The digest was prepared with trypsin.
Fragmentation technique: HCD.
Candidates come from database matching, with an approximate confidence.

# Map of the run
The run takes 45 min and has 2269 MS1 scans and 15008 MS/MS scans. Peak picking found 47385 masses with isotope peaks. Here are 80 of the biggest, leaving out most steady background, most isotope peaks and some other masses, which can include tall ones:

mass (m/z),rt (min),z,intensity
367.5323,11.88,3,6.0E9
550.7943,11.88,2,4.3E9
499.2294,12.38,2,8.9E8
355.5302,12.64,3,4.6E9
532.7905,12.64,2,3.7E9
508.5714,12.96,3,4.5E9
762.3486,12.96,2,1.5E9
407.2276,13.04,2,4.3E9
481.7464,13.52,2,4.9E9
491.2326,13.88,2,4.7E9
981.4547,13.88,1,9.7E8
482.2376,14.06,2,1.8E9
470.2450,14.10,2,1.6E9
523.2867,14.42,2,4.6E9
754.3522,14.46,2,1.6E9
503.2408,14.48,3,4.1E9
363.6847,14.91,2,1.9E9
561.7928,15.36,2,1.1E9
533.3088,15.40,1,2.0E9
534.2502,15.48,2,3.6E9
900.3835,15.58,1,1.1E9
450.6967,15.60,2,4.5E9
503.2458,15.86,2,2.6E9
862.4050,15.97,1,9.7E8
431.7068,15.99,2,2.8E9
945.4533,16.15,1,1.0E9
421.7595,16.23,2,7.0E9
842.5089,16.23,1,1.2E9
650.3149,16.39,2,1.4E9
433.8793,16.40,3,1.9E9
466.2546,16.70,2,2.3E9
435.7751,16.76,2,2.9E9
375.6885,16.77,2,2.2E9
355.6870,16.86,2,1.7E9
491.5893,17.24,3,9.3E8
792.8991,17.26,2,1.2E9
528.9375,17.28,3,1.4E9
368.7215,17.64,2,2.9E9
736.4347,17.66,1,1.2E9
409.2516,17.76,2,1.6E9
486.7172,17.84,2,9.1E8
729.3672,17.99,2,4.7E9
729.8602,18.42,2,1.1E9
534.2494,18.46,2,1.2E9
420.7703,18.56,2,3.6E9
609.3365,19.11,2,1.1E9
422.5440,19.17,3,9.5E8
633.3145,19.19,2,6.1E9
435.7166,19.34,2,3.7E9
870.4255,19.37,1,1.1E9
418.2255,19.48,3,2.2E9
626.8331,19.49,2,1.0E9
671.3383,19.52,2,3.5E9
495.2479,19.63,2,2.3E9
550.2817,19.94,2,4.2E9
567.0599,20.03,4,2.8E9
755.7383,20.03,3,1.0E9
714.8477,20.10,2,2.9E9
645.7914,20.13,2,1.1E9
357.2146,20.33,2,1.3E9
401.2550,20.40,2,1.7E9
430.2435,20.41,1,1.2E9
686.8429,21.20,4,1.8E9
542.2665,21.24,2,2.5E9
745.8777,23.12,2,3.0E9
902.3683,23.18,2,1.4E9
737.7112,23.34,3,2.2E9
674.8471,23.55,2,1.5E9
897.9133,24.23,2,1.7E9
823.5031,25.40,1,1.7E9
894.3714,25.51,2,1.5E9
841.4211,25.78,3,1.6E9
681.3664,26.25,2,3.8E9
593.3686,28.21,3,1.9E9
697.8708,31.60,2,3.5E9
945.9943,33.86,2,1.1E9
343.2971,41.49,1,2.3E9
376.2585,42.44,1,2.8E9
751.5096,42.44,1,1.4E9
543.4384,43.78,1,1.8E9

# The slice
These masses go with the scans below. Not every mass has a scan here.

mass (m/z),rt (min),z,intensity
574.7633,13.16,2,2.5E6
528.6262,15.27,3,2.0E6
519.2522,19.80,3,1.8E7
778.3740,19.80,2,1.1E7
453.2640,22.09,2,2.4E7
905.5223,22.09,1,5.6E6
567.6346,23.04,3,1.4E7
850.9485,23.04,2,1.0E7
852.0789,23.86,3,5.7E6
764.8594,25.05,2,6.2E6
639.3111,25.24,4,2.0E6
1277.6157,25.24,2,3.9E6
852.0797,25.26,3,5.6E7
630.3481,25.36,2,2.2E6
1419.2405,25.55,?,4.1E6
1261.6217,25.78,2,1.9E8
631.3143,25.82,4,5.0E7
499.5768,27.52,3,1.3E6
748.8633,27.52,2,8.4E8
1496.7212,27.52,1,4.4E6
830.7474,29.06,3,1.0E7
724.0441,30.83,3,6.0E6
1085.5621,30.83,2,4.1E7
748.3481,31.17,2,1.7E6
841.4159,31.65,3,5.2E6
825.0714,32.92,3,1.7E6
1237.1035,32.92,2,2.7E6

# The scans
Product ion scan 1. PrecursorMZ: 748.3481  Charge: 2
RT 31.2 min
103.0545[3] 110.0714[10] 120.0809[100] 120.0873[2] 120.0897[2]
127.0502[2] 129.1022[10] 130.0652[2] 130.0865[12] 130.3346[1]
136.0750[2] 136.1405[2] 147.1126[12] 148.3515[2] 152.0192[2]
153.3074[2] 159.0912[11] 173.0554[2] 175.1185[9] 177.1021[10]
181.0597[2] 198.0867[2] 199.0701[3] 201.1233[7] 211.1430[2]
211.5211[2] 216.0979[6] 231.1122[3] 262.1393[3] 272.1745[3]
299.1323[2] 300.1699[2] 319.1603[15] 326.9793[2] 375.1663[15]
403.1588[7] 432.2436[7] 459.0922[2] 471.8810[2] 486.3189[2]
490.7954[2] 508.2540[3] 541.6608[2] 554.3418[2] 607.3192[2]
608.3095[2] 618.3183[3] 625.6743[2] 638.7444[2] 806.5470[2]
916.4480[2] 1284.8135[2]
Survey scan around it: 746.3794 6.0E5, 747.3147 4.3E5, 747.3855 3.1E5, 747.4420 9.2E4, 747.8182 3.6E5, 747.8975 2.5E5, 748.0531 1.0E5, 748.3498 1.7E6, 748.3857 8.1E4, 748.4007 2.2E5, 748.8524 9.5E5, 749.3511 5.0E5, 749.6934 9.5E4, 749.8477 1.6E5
Putative peptide: [Gln->pyro-Glu]-QSGFLSQM[Oxidation]WIGDK
Confidence: 99%
Also possible: none
Interpreted peaks:
mz,ion
120.0809,immonium F
129.1022,y1-H2O
130.0865,y1-NH3
147.1126,y1
159.0912,immonium W
173.0554,GD internal
181.0597,b2-H2O
198.0867,SQ-H2O internal
199.0701,b2
201.1233,LS internal
216.0979,SQ internal
262.1393,y2
272.1745,WI-CO internal
300.1699,WI internal
319.1603,y3
375.1663,a4
403.1588,b4
432.2436,y4
618.3183,y5
916.4480,y8-CH4SO

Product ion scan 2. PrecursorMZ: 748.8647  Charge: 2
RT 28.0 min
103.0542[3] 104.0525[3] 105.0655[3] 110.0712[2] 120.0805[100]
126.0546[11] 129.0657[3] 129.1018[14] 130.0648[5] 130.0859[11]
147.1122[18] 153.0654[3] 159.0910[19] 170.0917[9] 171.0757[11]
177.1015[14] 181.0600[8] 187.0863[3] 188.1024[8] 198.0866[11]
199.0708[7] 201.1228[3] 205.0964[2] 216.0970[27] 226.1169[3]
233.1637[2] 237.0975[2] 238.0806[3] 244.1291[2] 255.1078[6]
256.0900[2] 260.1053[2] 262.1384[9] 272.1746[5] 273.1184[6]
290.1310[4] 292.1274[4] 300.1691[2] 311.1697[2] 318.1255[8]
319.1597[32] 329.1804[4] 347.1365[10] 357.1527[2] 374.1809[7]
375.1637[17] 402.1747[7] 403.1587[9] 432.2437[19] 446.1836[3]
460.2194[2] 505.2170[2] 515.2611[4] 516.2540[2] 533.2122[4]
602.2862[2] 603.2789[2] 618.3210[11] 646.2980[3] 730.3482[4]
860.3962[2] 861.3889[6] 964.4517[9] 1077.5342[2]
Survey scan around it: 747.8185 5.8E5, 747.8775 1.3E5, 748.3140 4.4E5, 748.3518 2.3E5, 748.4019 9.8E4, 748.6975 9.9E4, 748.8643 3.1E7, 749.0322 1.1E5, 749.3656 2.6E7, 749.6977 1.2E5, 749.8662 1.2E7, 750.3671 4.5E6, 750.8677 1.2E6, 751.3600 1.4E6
Compared with scan 1, the neutral mass is about 1.03 Da heavier. Recurring here: that scan's y1, y2, y3, y4 and y5.
Putative peptide: QSGFLSQMWIGDK
Confidence: 99%
Also possible: none
Interpreted peaks:
mz,ion
104.0525,immonium M
120.0805,immonium F
129.1018,y1-H2O
130.0859,y1-NH3
147.1122,y1
159.0910,immonium W
177.1015,GF-CO internal
188.1024,a2
198.0866,b2-H2O
199.0708,b2-NH3
201.1228,LS internal
205.0964,GF internal
216.0970,b2
244.1291,y2-H2O
255.1078,b3-H2O
256.0900,b3-NH3
260.1053,QM internal
262.1384,y2
272.1746,WI-CO internal
273.1184,b3
290.1310,MW-CO internal
292.1274,SGF internal
300.1691,WI internal
311.1697,LSQ-H2O internal
318.1255,MW internal
319.1597,y3
329.1804,LSQ internal
347.1365,SQM internal
402.1747,b4-H2O
403.1587,b4-NH3
432.2437,y4
446.1836,QMW internal
460.2194,LSQM internal
515.2611,b5-H2O
533.2122,SQMW internal
602.2862,b6-H2O
603.2789,b6-NH3
618.3210,y5
730.3482,b7-H2O
860.3962,y7-NH3
861.3889,b8-H2O
964.4517,y8
1077.5342,y9

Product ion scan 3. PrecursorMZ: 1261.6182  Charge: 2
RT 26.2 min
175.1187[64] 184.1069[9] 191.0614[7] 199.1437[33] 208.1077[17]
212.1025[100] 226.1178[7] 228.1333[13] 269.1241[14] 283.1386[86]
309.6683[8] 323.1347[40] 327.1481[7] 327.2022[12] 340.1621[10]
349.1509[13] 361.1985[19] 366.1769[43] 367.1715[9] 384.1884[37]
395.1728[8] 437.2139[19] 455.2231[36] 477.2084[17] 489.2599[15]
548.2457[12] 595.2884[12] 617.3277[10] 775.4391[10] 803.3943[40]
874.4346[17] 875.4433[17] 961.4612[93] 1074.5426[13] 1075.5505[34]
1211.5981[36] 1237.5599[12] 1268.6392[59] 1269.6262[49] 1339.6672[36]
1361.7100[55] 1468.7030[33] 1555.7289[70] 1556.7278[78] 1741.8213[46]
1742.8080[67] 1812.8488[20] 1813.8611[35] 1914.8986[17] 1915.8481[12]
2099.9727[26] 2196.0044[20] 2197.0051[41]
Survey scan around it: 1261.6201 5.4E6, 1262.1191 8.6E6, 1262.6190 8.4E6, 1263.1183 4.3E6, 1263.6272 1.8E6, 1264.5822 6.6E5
Putative peptide: VVQPNATAWSEAGHISAWQQWR
Confidence: 99%
Also possible: none
Interpreted peaks:
mz,ion
175.1187,y1
199.1437,b2
283.1386,PNA internal
327.2022,b3
340.1621,QPN internal
361.1985,y2
384.1884,PNAT internal
455.2231,PNATA internal
489.2599,y3
803.3943,y5
874.4346,y6
875.4433,y6 iso1
961.4612,y7
1074.5426,y8
1211.5981,y9
1268.6392,y10
1339.6672,y11
1468.7030,y12
1555.7289,y13
1556.7278,y13 iso1
1741.8213,y14
1812.8488,y15
1813.8611,y15 iso1
2196.0044,y19
2197.0051,y19 iso1

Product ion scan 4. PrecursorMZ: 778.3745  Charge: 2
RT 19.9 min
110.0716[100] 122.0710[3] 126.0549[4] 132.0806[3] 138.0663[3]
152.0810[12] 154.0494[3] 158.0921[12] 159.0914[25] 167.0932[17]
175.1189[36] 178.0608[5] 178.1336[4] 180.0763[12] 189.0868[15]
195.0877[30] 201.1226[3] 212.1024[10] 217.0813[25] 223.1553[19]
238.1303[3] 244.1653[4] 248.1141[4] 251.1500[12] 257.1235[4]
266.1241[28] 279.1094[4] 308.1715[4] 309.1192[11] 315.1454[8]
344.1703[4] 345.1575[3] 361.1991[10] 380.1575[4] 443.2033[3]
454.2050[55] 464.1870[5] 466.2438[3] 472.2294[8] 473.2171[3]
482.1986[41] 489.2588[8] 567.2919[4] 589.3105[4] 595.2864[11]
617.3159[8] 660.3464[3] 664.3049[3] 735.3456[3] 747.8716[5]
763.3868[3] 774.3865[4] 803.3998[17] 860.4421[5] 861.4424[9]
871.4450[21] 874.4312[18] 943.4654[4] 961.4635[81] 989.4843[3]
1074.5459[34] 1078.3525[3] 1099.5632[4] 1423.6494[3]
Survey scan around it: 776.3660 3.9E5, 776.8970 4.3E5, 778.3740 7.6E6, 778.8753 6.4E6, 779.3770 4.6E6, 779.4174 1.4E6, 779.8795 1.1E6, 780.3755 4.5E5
Against scan 3, the neutral mass is about 966.49 Da lighter. Recurring here: scan 3's y1, y2, y3, y5, y6, y7 and y8.
Putative peptide: SEAGHISAWQQWR
Confidence: 99%
Also possible: none
Interpreted peaks:
mz,ion
110.0716,immonium H
158.0921,y1-NH3
159.0914,immonium W
167.0932,GH-CO internal
175.1189,y1
189.0868,a2
195.0877,GH internal
201.1226,IS internal
217.0813,b2
223.1553,HI-CO internal
251.1500,HI internal
257.1235,QQ internal
266.1241,AGH internal
308.1715,GHI internal
315.1454,WQ internal
344.1703,y2-NH3
345.1575,SAW internal
361.1991,y2
443.2033,WQQ internal
454.2050,a5
464.1870,b5-H2O
472.2294,y3-NH3
473.2171,SAWQ internal
482.1986,b5
489.2588,y3
567.2919,a6
595.2864,b6
617.3159,y4
664.3049,b7-H2O
735.3456,b8-H2O
803.3998,y5
874.4312,y6
961.4635,y7
1074.5459,y8

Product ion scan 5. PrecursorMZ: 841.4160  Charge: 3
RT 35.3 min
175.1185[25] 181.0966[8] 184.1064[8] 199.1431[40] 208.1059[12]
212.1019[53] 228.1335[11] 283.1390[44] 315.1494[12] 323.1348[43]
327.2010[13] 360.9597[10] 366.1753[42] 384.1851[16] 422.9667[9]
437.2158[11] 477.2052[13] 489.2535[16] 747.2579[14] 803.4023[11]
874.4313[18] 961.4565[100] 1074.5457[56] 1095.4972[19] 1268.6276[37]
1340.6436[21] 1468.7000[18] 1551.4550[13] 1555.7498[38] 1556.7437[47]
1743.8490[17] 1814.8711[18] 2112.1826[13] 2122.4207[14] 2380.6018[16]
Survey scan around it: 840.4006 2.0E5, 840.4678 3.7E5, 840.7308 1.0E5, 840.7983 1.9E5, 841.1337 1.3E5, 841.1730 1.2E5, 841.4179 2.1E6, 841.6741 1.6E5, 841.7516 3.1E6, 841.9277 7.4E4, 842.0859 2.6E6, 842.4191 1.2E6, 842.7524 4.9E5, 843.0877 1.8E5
Same neutral mass as scan 3, at another charge, but 9 min later. The peaks in common include that scan's y3, y5, y6, y7, y8, y10, y12 and y13.
Putative peptide: VVQPNATAWSEAGHISAWQQWR
Confidence: 99%
Also possible: none
Interpreted peaks:
mz,ion
175.1185,y1
184.1064,PN-CO internal
199.1431,b2
212.1019,PN internal
228.1335,VQ internal
283.1390,PNA internal
327.2010,b3
384.1851,PNAT internal
489.2535,y3
803.4023,y5
874.4313,y6
961.4565,y7
1074.5457,y8
1268.6276,y10
1468.7000,y12
1555.7498,y13
1556.7437,y13 iso1

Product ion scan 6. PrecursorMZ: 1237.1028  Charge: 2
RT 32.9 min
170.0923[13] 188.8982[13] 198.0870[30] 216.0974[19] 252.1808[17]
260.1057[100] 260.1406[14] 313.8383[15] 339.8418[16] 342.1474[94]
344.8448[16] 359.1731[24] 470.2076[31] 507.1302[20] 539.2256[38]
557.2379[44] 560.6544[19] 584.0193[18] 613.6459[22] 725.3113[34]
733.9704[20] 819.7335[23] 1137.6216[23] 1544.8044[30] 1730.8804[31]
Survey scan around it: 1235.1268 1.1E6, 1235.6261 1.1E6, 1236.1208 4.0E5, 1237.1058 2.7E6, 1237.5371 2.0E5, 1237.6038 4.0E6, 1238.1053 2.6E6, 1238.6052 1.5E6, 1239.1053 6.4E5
Putative peptide: [Gln->pyro-Glu]-QVMQSWADAEWFLNRPALAEK
Confidence: 90%
Also possible: none
Interpreted peaks:
mz,ion
198.0870,QS-H2O internal
216.0974,QS internal
260.1057,MQ internal
342.1474,b3
359.1731,VMQ internal
470.2076,b4
539.2256,b5-H2O
557.2379,b5
725.3113,b6-H2O
1730.8804,y15

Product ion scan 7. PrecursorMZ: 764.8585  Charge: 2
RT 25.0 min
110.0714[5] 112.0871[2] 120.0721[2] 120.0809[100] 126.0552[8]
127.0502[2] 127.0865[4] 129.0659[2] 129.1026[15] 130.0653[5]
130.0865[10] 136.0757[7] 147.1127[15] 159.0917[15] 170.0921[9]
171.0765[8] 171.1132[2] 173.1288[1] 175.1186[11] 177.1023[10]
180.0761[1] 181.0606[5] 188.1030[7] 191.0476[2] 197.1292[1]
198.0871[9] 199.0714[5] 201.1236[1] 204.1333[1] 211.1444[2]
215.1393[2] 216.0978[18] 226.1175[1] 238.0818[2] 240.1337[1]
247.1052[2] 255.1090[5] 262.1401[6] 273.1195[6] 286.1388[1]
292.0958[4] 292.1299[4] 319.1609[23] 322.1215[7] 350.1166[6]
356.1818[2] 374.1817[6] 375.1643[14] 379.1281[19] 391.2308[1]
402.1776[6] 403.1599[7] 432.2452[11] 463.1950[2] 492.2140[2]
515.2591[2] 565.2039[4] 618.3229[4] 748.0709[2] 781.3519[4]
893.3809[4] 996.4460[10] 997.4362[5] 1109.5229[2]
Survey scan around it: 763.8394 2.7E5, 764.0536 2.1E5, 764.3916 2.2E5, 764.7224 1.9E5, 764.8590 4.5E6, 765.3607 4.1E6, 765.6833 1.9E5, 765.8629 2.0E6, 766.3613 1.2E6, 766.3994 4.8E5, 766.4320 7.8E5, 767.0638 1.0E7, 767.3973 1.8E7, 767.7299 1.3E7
Against scan 2, this peptide measures about 31.99 Da heavier. Recurring here: scan 2's b2, b3, y1, y2, y3, y4 and y5. Moved by the same mass: that scan's y8 to 996.4460, y9 to 1109.5229.
Putative peptide: QSGFLSQM[Dioxidation]WIGDK
Confidence: 90%
Also possible: none
Interpreted peaks:
mz,ion
120.0809,immonium F
129.1026,y1-H2O
130.0865,y1-NH3
147.1127,y1
159.0917,immonium W
171.1132,IG internal
173.1288,LS-CO internal
188.1030,a2
198.0871,b2-H2O
199.0714,b2-NH3
201.1236,LS internal
216.0978,b2
255.1090,b3-H2O
262.1401,y2
273.1195,b3
286.1388,IGD internal
292.0958,QM[Dioxidation] internal
292.1299,SGF internal
319.1609,y3
322.1215,M[Dioxidation]W-CO internal
350.1166,M[Dioxidation]W internal
379.1281,SQM[Dioxidation] internal
402.1776,b4-H2O
403.1599,b4-NH3
432.2452,y4
492.2140,LSQM[Dioxidation] internal
515.2591,b5-H2O
565.2039,SQM[Dioxidation]W internal
618.3229,y5
781.3519,y6
893.3809,b8-H2O
996.4460,y8
1109.5229,y9

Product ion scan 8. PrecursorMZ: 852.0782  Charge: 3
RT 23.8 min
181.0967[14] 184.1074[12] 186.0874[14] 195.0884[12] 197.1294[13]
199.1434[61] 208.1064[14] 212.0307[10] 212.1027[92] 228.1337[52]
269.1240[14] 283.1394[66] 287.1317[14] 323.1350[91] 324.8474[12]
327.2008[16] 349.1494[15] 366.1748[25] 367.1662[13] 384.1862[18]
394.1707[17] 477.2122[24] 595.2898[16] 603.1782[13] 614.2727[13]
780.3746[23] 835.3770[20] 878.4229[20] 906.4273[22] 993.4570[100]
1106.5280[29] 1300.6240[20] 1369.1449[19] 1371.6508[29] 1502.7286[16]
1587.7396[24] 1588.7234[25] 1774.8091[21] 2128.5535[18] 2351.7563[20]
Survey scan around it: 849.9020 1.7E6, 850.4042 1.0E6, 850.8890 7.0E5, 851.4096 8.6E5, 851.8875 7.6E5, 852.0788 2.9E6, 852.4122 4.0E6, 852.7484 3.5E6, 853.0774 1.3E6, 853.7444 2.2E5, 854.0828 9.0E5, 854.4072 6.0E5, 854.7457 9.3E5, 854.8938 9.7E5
Putative peptide: VVQPNATAWSEAGHISAW[Dioxidation]QQWR
Confidence: 20%
Also possible: VVQPNATAWSEAGHISAWQQW[Dioxidation]R, probability 20%
The fragments leave the site open.
Interpreted peaks (best match):
mz,ion
199.1434,b2
269.1240,NAT-H2O internal
283.1394,PNA internal
287.1317,NAT internal
327.2008,b3
384.1862,PNAT internal
835.3770,y5
906.4273,y6
993.4570,y7
1106.5280,y8
1300.6240,y10
1371.6508,y11
1587.7396,y13

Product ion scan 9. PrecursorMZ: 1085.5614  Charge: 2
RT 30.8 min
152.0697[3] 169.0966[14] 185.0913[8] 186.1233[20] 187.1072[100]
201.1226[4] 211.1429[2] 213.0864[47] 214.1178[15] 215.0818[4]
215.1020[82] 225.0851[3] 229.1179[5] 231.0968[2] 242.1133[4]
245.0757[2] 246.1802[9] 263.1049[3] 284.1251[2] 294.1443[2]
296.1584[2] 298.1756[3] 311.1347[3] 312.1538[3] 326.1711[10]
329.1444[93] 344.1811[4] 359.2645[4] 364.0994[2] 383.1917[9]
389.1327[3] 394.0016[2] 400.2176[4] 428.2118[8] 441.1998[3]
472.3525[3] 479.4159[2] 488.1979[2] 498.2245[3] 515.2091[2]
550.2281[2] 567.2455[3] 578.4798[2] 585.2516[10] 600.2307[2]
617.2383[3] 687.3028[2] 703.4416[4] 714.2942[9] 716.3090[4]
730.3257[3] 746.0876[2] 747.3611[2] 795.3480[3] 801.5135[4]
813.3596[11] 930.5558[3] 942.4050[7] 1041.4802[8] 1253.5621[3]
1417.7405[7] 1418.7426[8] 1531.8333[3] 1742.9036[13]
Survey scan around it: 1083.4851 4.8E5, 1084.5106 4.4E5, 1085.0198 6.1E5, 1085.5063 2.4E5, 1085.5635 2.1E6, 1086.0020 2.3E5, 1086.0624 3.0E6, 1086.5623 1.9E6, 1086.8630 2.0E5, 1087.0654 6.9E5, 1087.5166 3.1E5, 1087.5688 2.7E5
Putative peptide: DVNVPDIGSDEVEVTEILVK
Confidence: 90%
Also possible: none
Interpreted peaks:
mz,ion
185.0913,PD-CO internal
186.1233,VN-CO internal
187.1072,a2
201.1226,VT internal
213.0864,PD internal
214.1178,VN internal
215.1020,b2
229.1179,DI internal
231.0968,TE internal
245.0757,DE internal
246.1802,y2
311.1347,b3-H2O
312.1538,VPD internal
326.1711,PDI internal
329.1444,b3
344.1811,TEI internal
359.2645,y3
383.1917,PDIG internal
389.1327,GSDE internal
400.2176,a4
428.2118,b4
472.3525,y4
585.2516,PDIGSD internal
801.5135,y7
930.5558,y8
1417.7405,y13
1418.7426,y13 iso1
1742.9036,y16

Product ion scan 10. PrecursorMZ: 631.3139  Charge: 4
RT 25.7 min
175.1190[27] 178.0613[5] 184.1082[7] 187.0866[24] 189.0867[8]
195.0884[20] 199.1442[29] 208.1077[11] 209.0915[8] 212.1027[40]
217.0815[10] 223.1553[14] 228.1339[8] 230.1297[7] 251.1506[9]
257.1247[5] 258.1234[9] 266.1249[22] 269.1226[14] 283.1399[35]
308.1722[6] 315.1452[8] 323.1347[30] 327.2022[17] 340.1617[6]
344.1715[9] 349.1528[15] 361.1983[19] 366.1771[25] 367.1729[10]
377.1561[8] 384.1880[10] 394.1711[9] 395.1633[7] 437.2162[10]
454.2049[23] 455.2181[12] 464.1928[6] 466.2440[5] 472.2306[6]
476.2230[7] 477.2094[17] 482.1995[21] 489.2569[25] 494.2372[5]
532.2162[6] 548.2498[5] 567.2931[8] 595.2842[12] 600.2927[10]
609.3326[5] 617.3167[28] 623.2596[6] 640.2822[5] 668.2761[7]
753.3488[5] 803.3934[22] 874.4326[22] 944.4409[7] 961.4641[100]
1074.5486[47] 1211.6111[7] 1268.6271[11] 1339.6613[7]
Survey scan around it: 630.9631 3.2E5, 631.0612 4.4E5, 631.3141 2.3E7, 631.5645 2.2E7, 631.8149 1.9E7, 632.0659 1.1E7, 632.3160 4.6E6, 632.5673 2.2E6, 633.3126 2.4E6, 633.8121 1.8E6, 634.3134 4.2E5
The same neutral mass as scan 5, at another charge, but 10 min earlier. Shared peaks include that scan's b3, y1, y3, y5, y6, y7, y8 and y10.
Putative peptide: VVQPNATAWSEAGHISAWQQWR
Confidence: 99%
Also possible: none
Interpreted peaks:
mz,ion
175.1190,y1
184.1082,PN-CO internal
189.0867,SE-CO internal
195.0884,GH internal
199.1442,b2
212.1027,PN internal
217.0815,SE internal
223.1553,HI-CO internal
228.1339,VQ internal
230.1297,AW-CO internal
251.1506,HI internal
257.1247,QQ internal
258.1234,AW internal
266.1249,AGH internal
283.1399,PNA internal
308.1722,GHI internal
315.1452,WQ internal
327.2022,b3
340.1617,QPN internal
344.1715,y2-NH3
361.1983,y2
384.1880,PNAT internal
472.2306,y3-NH3
489.2569,y3
600.2927,y4-NH3
609.3326,b6
617.3167,y4
803.3934,y5
874.4326,y6
944.4409,y7-NH3
961.4641,y7
1074.5486,y8
1211.6111,y9
1268.6271,y10
1339.6613,y11

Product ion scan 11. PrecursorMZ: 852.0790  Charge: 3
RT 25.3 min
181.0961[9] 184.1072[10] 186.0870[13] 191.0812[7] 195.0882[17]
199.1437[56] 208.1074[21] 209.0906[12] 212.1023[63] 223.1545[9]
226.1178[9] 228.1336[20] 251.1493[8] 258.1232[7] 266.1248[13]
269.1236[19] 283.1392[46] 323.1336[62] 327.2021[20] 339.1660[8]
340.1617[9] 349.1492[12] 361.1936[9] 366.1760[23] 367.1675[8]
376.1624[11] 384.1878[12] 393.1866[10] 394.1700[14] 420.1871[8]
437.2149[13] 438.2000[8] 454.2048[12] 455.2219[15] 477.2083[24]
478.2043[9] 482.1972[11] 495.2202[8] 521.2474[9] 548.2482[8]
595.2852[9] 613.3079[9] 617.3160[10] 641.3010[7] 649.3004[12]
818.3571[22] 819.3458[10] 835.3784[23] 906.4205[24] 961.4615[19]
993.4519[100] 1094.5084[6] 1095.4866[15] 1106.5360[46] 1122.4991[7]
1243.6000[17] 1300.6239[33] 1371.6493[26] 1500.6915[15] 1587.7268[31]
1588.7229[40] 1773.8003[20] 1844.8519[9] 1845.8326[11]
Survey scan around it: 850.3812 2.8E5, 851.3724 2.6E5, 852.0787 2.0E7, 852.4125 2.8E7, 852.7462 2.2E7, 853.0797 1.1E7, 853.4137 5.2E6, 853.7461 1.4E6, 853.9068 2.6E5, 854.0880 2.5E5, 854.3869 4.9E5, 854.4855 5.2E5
Relative to scan 10, this peptide measures about 31.99 Da heavier. Shared peaks include that scan's b2 and b3. Moved by the same mass: scan 10's y2 to 393.1866, y3 to 521.2474, y4 to 649.3004, y5 to 835.3784, y6 to 906.4205.
Putative peptide: VVQPNATAWSEAGHISAWQQW[Dioxidation]R
Confidence: 85%
Also possible: none
Interpreted peaks:
mz,ion
184.1072,PN-CO internal
186.0870,NA internal
195.0882,GH internal
199.1437,b2
212.1023,PN internal
223.1545,HI-CO internal
226.1178,QP internal
228.1336,VQ internal
251.1493,HI internal
258.1232,AW internal
266.1248,AGH internal
283.1392,PNA internal
327.2021,b3
340.1617,QPN internal
376.1624,y2-NH3
384.1878,PNAT internal
393.1866,y2
455.2219,PNATA internal
521.2474,y3
641.3010,PNATAW internal
649.3004,y4
818.3571,y5-NH3
835.3784,y5
906.4205,y6
993.4519,y7
1106.5360,y8
1243.6000,y9
1300.6239,y10
1371.6493,y11
1500.6915,y12
1587.7268,y13
1588.7229,y13 iso1
1773.8003,y14
1844.8519,y15

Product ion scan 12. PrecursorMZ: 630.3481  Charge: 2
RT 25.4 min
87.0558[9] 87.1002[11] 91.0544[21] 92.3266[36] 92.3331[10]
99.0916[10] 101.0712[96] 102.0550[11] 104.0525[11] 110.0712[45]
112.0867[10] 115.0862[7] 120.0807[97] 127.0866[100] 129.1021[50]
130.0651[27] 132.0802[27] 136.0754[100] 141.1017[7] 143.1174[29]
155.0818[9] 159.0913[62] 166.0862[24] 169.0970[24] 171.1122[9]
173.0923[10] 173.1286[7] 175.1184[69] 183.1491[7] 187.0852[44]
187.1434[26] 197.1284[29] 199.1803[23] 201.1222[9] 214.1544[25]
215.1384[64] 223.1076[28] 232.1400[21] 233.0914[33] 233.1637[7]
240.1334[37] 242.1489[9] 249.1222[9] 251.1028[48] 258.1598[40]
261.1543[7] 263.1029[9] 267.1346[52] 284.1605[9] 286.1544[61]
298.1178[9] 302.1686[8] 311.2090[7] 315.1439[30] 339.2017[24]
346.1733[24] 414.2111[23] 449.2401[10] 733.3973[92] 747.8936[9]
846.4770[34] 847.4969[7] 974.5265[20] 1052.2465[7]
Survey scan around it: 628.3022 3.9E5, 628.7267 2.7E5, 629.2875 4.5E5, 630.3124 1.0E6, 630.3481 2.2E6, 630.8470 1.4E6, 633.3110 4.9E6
Putative peptide: VWQLPAAVYGR
Confidence: 99%
Also possible: none
Interpreted peaks:
mz,ion
101.0712,immonium Q
112.0867,immonium R-NH3
136.0754,immonium Y
159.0913,immonium W
175.1184,y1
232.1400,y2
240.1334,PAA internal
242.1489,AAV internal
258.1598,a2
286.1544,b2
339.2017,QLP internal
414.2111,b3
733.3973,y7
846.4770,y8

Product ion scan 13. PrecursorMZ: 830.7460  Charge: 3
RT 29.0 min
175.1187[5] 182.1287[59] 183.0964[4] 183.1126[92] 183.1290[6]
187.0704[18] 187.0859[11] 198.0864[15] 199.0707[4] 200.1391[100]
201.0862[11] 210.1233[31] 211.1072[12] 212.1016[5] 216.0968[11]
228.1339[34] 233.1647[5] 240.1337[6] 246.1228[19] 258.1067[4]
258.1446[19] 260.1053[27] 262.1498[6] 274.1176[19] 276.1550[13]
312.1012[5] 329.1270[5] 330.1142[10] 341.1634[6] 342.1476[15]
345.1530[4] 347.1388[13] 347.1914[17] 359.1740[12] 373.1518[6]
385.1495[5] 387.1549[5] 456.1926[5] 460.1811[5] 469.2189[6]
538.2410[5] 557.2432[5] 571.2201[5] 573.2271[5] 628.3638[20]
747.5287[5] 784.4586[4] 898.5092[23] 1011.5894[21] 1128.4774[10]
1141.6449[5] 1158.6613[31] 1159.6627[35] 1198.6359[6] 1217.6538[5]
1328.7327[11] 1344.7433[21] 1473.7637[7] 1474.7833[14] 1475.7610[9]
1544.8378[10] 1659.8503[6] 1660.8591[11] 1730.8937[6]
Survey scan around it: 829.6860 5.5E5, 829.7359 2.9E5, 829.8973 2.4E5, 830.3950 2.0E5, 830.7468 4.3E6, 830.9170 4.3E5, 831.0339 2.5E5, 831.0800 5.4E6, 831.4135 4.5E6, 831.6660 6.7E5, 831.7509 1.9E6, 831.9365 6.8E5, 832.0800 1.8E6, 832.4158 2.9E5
Putative peptide: QVMQSWADAEWFLNRPALAEK
Confidence: 99%
Also possible: none
Interpreted peaks:
mz,ion
187.0704,AD internal
198.0864,QS-H2O internal
200.1391,a2
201.0862,AE internal
210.1233,b2-H2O
211.1072,b2-NH3
216.0968,QS internal
228.1339,b2
246.1228,SW-CO internal
258.1067,ADA internal
258.1446,y2-H2O
260.1053,MQ internal
274.1176,SW internal
276.1550,y2
329.1270,MQS-H2O internal
341.1634,b3-H2O
342.1476,b3-NH3
345.1530,SWA internal
347.1388,MQS internal
347.1914,y3
359.1740,b3
373.1518,WAD internal
460.1811,SWAD internal
469.2189,b4-H2O
557.2432,b5-NH3
628.3638,y6
784.4586,y7
898.5092,y8
1011.5894,y9
1128.4774,b10-H2O
1141.6449,y10-NH3
1158.6613,y10
1159.6627,y10 iso1
1344.7433,y11
1473.7637,y12
1544.8378,y13
1659.8503,y14
1660.8591,y14 iso1
1730.8937,y15

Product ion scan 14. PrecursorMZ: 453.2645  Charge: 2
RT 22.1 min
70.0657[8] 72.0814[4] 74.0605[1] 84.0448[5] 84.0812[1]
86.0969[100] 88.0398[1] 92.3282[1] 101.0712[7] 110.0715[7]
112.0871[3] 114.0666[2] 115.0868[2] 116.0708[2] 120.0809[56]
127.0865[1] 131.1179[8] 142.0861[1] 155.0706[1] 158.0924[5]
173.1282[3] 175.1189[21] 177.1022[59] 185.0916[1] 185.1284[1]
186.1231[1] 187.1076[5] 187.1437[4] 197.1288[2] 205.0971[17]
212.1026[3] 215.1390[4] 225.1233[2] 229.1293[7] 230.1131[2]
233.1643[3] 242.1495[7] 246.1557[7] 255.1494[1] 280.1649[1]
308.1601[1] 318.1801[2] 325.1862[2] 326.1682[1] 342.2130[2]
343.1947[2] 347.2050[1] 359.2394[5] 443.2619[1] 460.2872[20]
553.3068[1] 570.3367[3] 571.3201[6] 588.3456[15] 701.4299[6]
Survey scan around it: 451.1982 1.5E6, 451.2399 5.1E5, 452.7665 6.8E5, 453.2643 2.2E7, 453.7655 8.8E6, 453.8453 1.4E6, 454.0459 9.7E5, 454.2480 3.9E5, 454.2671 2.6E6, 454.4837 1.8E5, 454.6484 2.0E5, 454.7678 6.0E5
Putative peptide: GFLQTLAR
Confidence: 99%
Also possible: none
Interpreted peaks:
mz,ion
74.0605,immonium T
84.0448,immonium Q-NH3
86.0969,immonium L/I
101.0712,immonium Q
112.0871,immonium R-NH3
120.0809,immonium F
158.0924,y1-NH3
175.1189,y1
177.1022,a2
185.1284,LA internal
187.1437,TL-CO internal
197.1288,TL-H2O internal
205.0971,b2
212.1026,QT-H2O internal
215.1390,TL internal
229.1293,y2-NH3
230.1131,QT internal
242.1495,LQ internal
246.1557,y2
318.1801,b3
325.1862,LQT-H2O internal
342.2130,y3-NH3
343.1947,LQT internal
359.2394,y3
443.2619,y4-NH3
460.2872,y4
570.3367,y5-H2O
571.3201,y5-NH3
588.3456,y5
701.4299,y6

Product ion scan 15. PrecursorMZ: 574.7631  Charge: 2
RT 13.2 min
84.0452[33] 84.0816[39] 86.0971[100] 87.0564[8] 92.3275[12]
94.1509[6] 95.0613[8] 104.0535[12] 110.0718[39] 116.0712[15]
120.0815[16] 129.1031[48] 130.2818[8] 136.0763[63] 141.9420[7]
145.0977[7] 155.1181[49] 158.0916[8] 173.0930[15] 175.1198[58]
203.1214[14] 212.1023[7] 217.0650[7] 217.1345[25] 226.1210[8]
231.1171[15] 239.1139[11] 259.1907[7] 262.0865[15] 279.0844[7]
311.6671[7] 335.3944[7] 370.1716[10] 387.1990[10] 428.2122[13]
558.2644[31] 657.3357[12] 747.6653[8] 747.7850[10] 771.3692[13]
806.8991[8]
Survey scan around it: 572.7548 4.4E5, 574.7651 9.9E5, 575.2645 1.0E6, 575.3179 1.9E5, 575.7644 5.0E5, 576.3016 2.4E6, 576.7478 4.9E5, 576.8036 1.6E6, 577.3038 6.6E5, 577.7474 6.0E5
Putative peptide: VMM[Oxidation]NVGNPDR
Confidence: 99%
Also possible: none
Interpreted peaks:
mz,ion
87.0564,immonium N
104.0535,immonium M
158.0916,y1-NH3
175.1198,y1
203.1214,a2
231.1171,b2
370.1716,y3-NH3
387.1990,y3
558.2644,y5
657.3357,y6
771.3692,y7

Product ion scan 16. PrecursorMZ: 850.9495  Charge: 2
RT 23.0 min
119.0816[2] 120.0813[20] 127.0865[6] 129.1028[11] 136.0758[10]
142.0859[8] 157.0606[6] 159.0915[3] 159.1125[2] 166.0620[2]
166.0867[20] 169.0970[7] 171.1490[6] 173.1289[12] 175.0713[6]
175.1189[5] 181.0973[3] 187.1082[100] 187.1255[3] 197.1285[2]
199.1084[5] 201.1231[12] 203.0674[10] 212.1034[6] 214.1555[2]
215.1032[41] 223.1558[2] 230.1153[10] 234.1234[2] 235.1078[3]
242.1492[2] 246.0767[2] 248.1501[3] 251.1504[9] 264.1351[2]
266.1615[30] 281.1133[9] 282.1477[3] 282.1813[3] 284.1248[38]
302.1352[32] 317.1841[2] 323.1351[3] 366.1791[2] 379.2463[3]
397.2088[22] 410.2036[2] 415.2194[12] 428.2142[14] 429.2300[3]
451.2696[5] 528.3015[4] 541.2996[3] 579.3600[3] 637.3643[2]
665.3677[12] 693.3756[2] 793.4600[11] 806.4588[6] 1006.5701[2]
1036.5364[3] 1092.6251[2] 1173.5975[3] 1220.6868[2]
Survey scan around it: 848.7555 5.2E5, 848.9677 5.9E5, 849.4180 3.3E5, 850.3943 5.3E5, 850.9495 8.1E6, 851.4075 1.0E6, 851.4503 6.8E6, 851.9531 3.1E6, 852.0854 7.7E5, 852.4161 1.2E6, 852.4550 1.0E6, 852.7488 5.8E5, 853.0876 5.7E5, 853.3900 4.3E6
Putative peptide: DVSLLHKPTTQISDF
Confidence: 99%
Also possible: none
Interpreted peaks:
mz,ion
120.0813,immonium F
166.0867,y1
173.1289,SL-CO internal
175.0713,SD-CO internal
181.0973,PT-H2O internal
187.1082,a2
199.1084,PT internal
201.1231,SL internal
203.0674,SD internal
212.1034,TQ-H2O internal
214.1555,QI-CO internal
215.1032,b2
223.1558,LH-CO internal
230.1153,TQ internal
242.1492,QI internal
251.1504,LH internal
266.1615,HK internal
281.1133,y2
284.1248,b3-H2O
302.1352,b3
379.2463,LHK internal
397.2088,b4-H2O
415.2194,b4
428.2142,PTTQ internal
451.2696,SLLH internal
528.3015,b5
541.2996,PTTQI internal
637.3643,a6
665.3677,b6
793.4600,b7
1036.5364,y9
1092.6251,b10
1173.5975,y10
1220.6868,b11

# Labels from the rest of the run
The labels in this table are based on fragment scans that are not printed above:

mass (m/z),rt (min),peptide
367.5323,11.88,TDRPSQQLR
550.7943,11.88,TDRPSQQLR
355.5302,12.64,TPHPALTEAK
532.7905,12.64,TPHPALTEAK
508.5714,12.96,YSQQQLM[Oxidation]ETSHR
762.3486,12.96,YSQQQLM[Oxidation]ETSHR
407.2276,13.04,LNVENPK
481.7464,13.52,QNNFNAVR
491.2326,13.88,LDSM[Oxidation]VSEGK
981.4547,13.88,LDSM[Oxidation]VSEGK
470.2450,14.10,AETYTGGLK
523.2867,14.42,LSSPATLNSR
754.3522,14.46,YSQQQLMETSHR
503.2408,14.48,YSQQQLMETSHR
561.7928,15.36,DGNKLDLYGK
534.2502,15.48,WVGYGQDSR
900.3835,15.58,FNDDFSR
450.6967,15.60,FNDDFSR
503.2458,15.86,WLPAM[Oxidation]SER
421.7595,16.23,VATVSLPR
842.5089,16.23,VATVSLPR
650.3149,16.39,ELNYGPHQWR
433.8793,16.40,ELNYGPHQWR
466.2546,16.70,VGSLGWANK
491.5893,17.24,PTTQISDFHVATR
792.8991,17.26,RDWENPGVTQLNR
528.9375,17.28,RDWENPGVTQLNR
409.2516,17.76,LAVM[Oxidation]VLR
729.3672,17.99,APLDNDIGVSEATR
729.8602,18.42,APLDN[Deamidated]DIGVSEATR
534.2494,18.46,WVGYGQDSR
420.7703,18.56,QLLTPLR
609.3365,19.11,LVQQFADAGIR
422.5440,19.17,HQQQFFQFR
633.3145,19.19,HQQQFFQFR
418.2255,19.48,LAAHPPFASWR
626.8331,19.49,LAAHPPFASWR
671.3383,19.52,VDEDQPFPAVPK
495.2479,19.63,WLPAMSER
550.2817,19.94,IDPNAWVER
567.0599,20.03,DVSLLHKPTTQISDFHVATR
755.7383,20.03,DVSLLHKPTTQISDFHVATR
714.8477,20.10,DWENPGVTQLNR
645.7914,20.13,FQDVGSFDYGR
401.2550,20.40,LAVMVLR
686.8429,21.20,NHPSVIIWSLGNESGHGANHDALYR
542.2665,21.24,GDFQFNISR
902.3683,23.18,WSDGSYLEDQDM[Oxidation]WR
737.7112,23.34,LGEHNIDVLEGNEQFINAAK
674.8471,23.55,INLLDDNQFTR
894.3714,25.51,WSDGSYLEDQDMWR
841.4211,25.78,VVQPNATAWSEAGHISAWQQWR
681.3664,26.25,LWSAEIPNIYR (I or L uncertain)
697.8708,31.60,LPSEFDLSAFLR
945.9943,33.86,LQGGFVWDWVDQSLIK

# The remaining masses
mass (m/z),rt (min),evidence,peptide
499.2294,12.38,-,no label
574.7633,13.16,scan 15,VMM[Oxidation]NVGNPDR
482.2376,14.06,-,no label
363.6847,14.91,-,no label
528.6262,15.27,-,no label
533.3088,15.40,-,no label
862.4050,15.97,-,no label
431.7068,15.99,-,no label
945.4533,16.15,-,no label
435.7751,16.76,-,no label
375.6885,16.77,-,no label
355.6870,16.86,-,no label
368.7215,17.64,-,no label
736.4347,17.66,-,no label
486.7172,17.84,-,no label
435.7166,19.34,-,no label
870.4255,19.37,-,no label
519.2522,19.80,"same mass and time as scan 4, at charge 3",SEAGHISAWQQWR
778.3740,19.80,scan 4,SEAGHISAWQQWR
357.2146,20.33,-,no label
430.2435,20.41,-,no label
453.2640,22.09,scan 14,GFLQTLAR
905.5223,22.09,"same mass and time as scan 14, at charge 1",GFLQTLAR
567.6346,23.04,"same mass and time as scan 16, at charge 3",DVSLLHKPTTQISDF
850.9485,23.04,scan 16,DVSLLHKPTTQISDF
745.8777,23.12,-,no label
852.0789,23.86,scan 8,VVQPNATAWSEAGHISAW[Dioxidation]QQWR (only a guess)
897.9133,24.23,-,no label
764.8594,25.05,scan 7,QSGFLSQM[Dioxidation]WIGDK
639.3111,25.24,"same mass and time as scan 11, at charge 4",VVQPNATAWSEAGHISAWQQW[Dioxidation]R
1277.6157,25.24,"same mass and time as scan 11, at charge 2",VVQPNATAWSEAGHISAWQQW[Dioxidation]R
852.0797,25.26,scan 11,VVQPNATAWSEAGHISAWQQW[Dioxidation]R
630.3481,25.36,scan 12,VWQLPAAVYGR
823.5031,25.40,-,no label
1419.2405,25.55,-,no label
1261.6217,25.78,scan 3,VVQPNATAWSEAGHISAWQQWR
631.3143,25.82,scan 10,VVQPNATAWSEAGHISAWQQWR
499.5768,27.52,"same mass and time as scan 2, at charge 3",QSGFLSQMWIGDK
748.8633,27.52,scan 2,QSGFLSQMWIGDK
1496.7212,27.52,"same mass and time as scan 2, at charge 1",QSGFLSQMWIGDK
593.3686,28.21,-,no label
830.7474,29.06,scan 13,QVMQSWADAEWFLNRPALAEK
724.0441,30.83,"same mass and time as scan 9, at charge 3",DVNVPDIGSDEVEVTEILVK
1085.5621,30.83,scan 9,DVNVPDIGSDEVEVTEILVK
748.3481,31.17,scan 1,[Gln->pyro-Glu]-QSGFLSQM[Oxidation]WIGDK
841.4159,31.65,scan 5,VVQPNATAWSEAGHISAWQQWR
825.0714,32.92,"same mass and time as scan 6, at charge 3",[Gln->pyro-Glu]-QVMQSWADAEWFLNRPALAEK
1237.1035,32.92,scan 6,[Gln->pyro-Glu]-QVMQSWADAEWFLNRPALAEK
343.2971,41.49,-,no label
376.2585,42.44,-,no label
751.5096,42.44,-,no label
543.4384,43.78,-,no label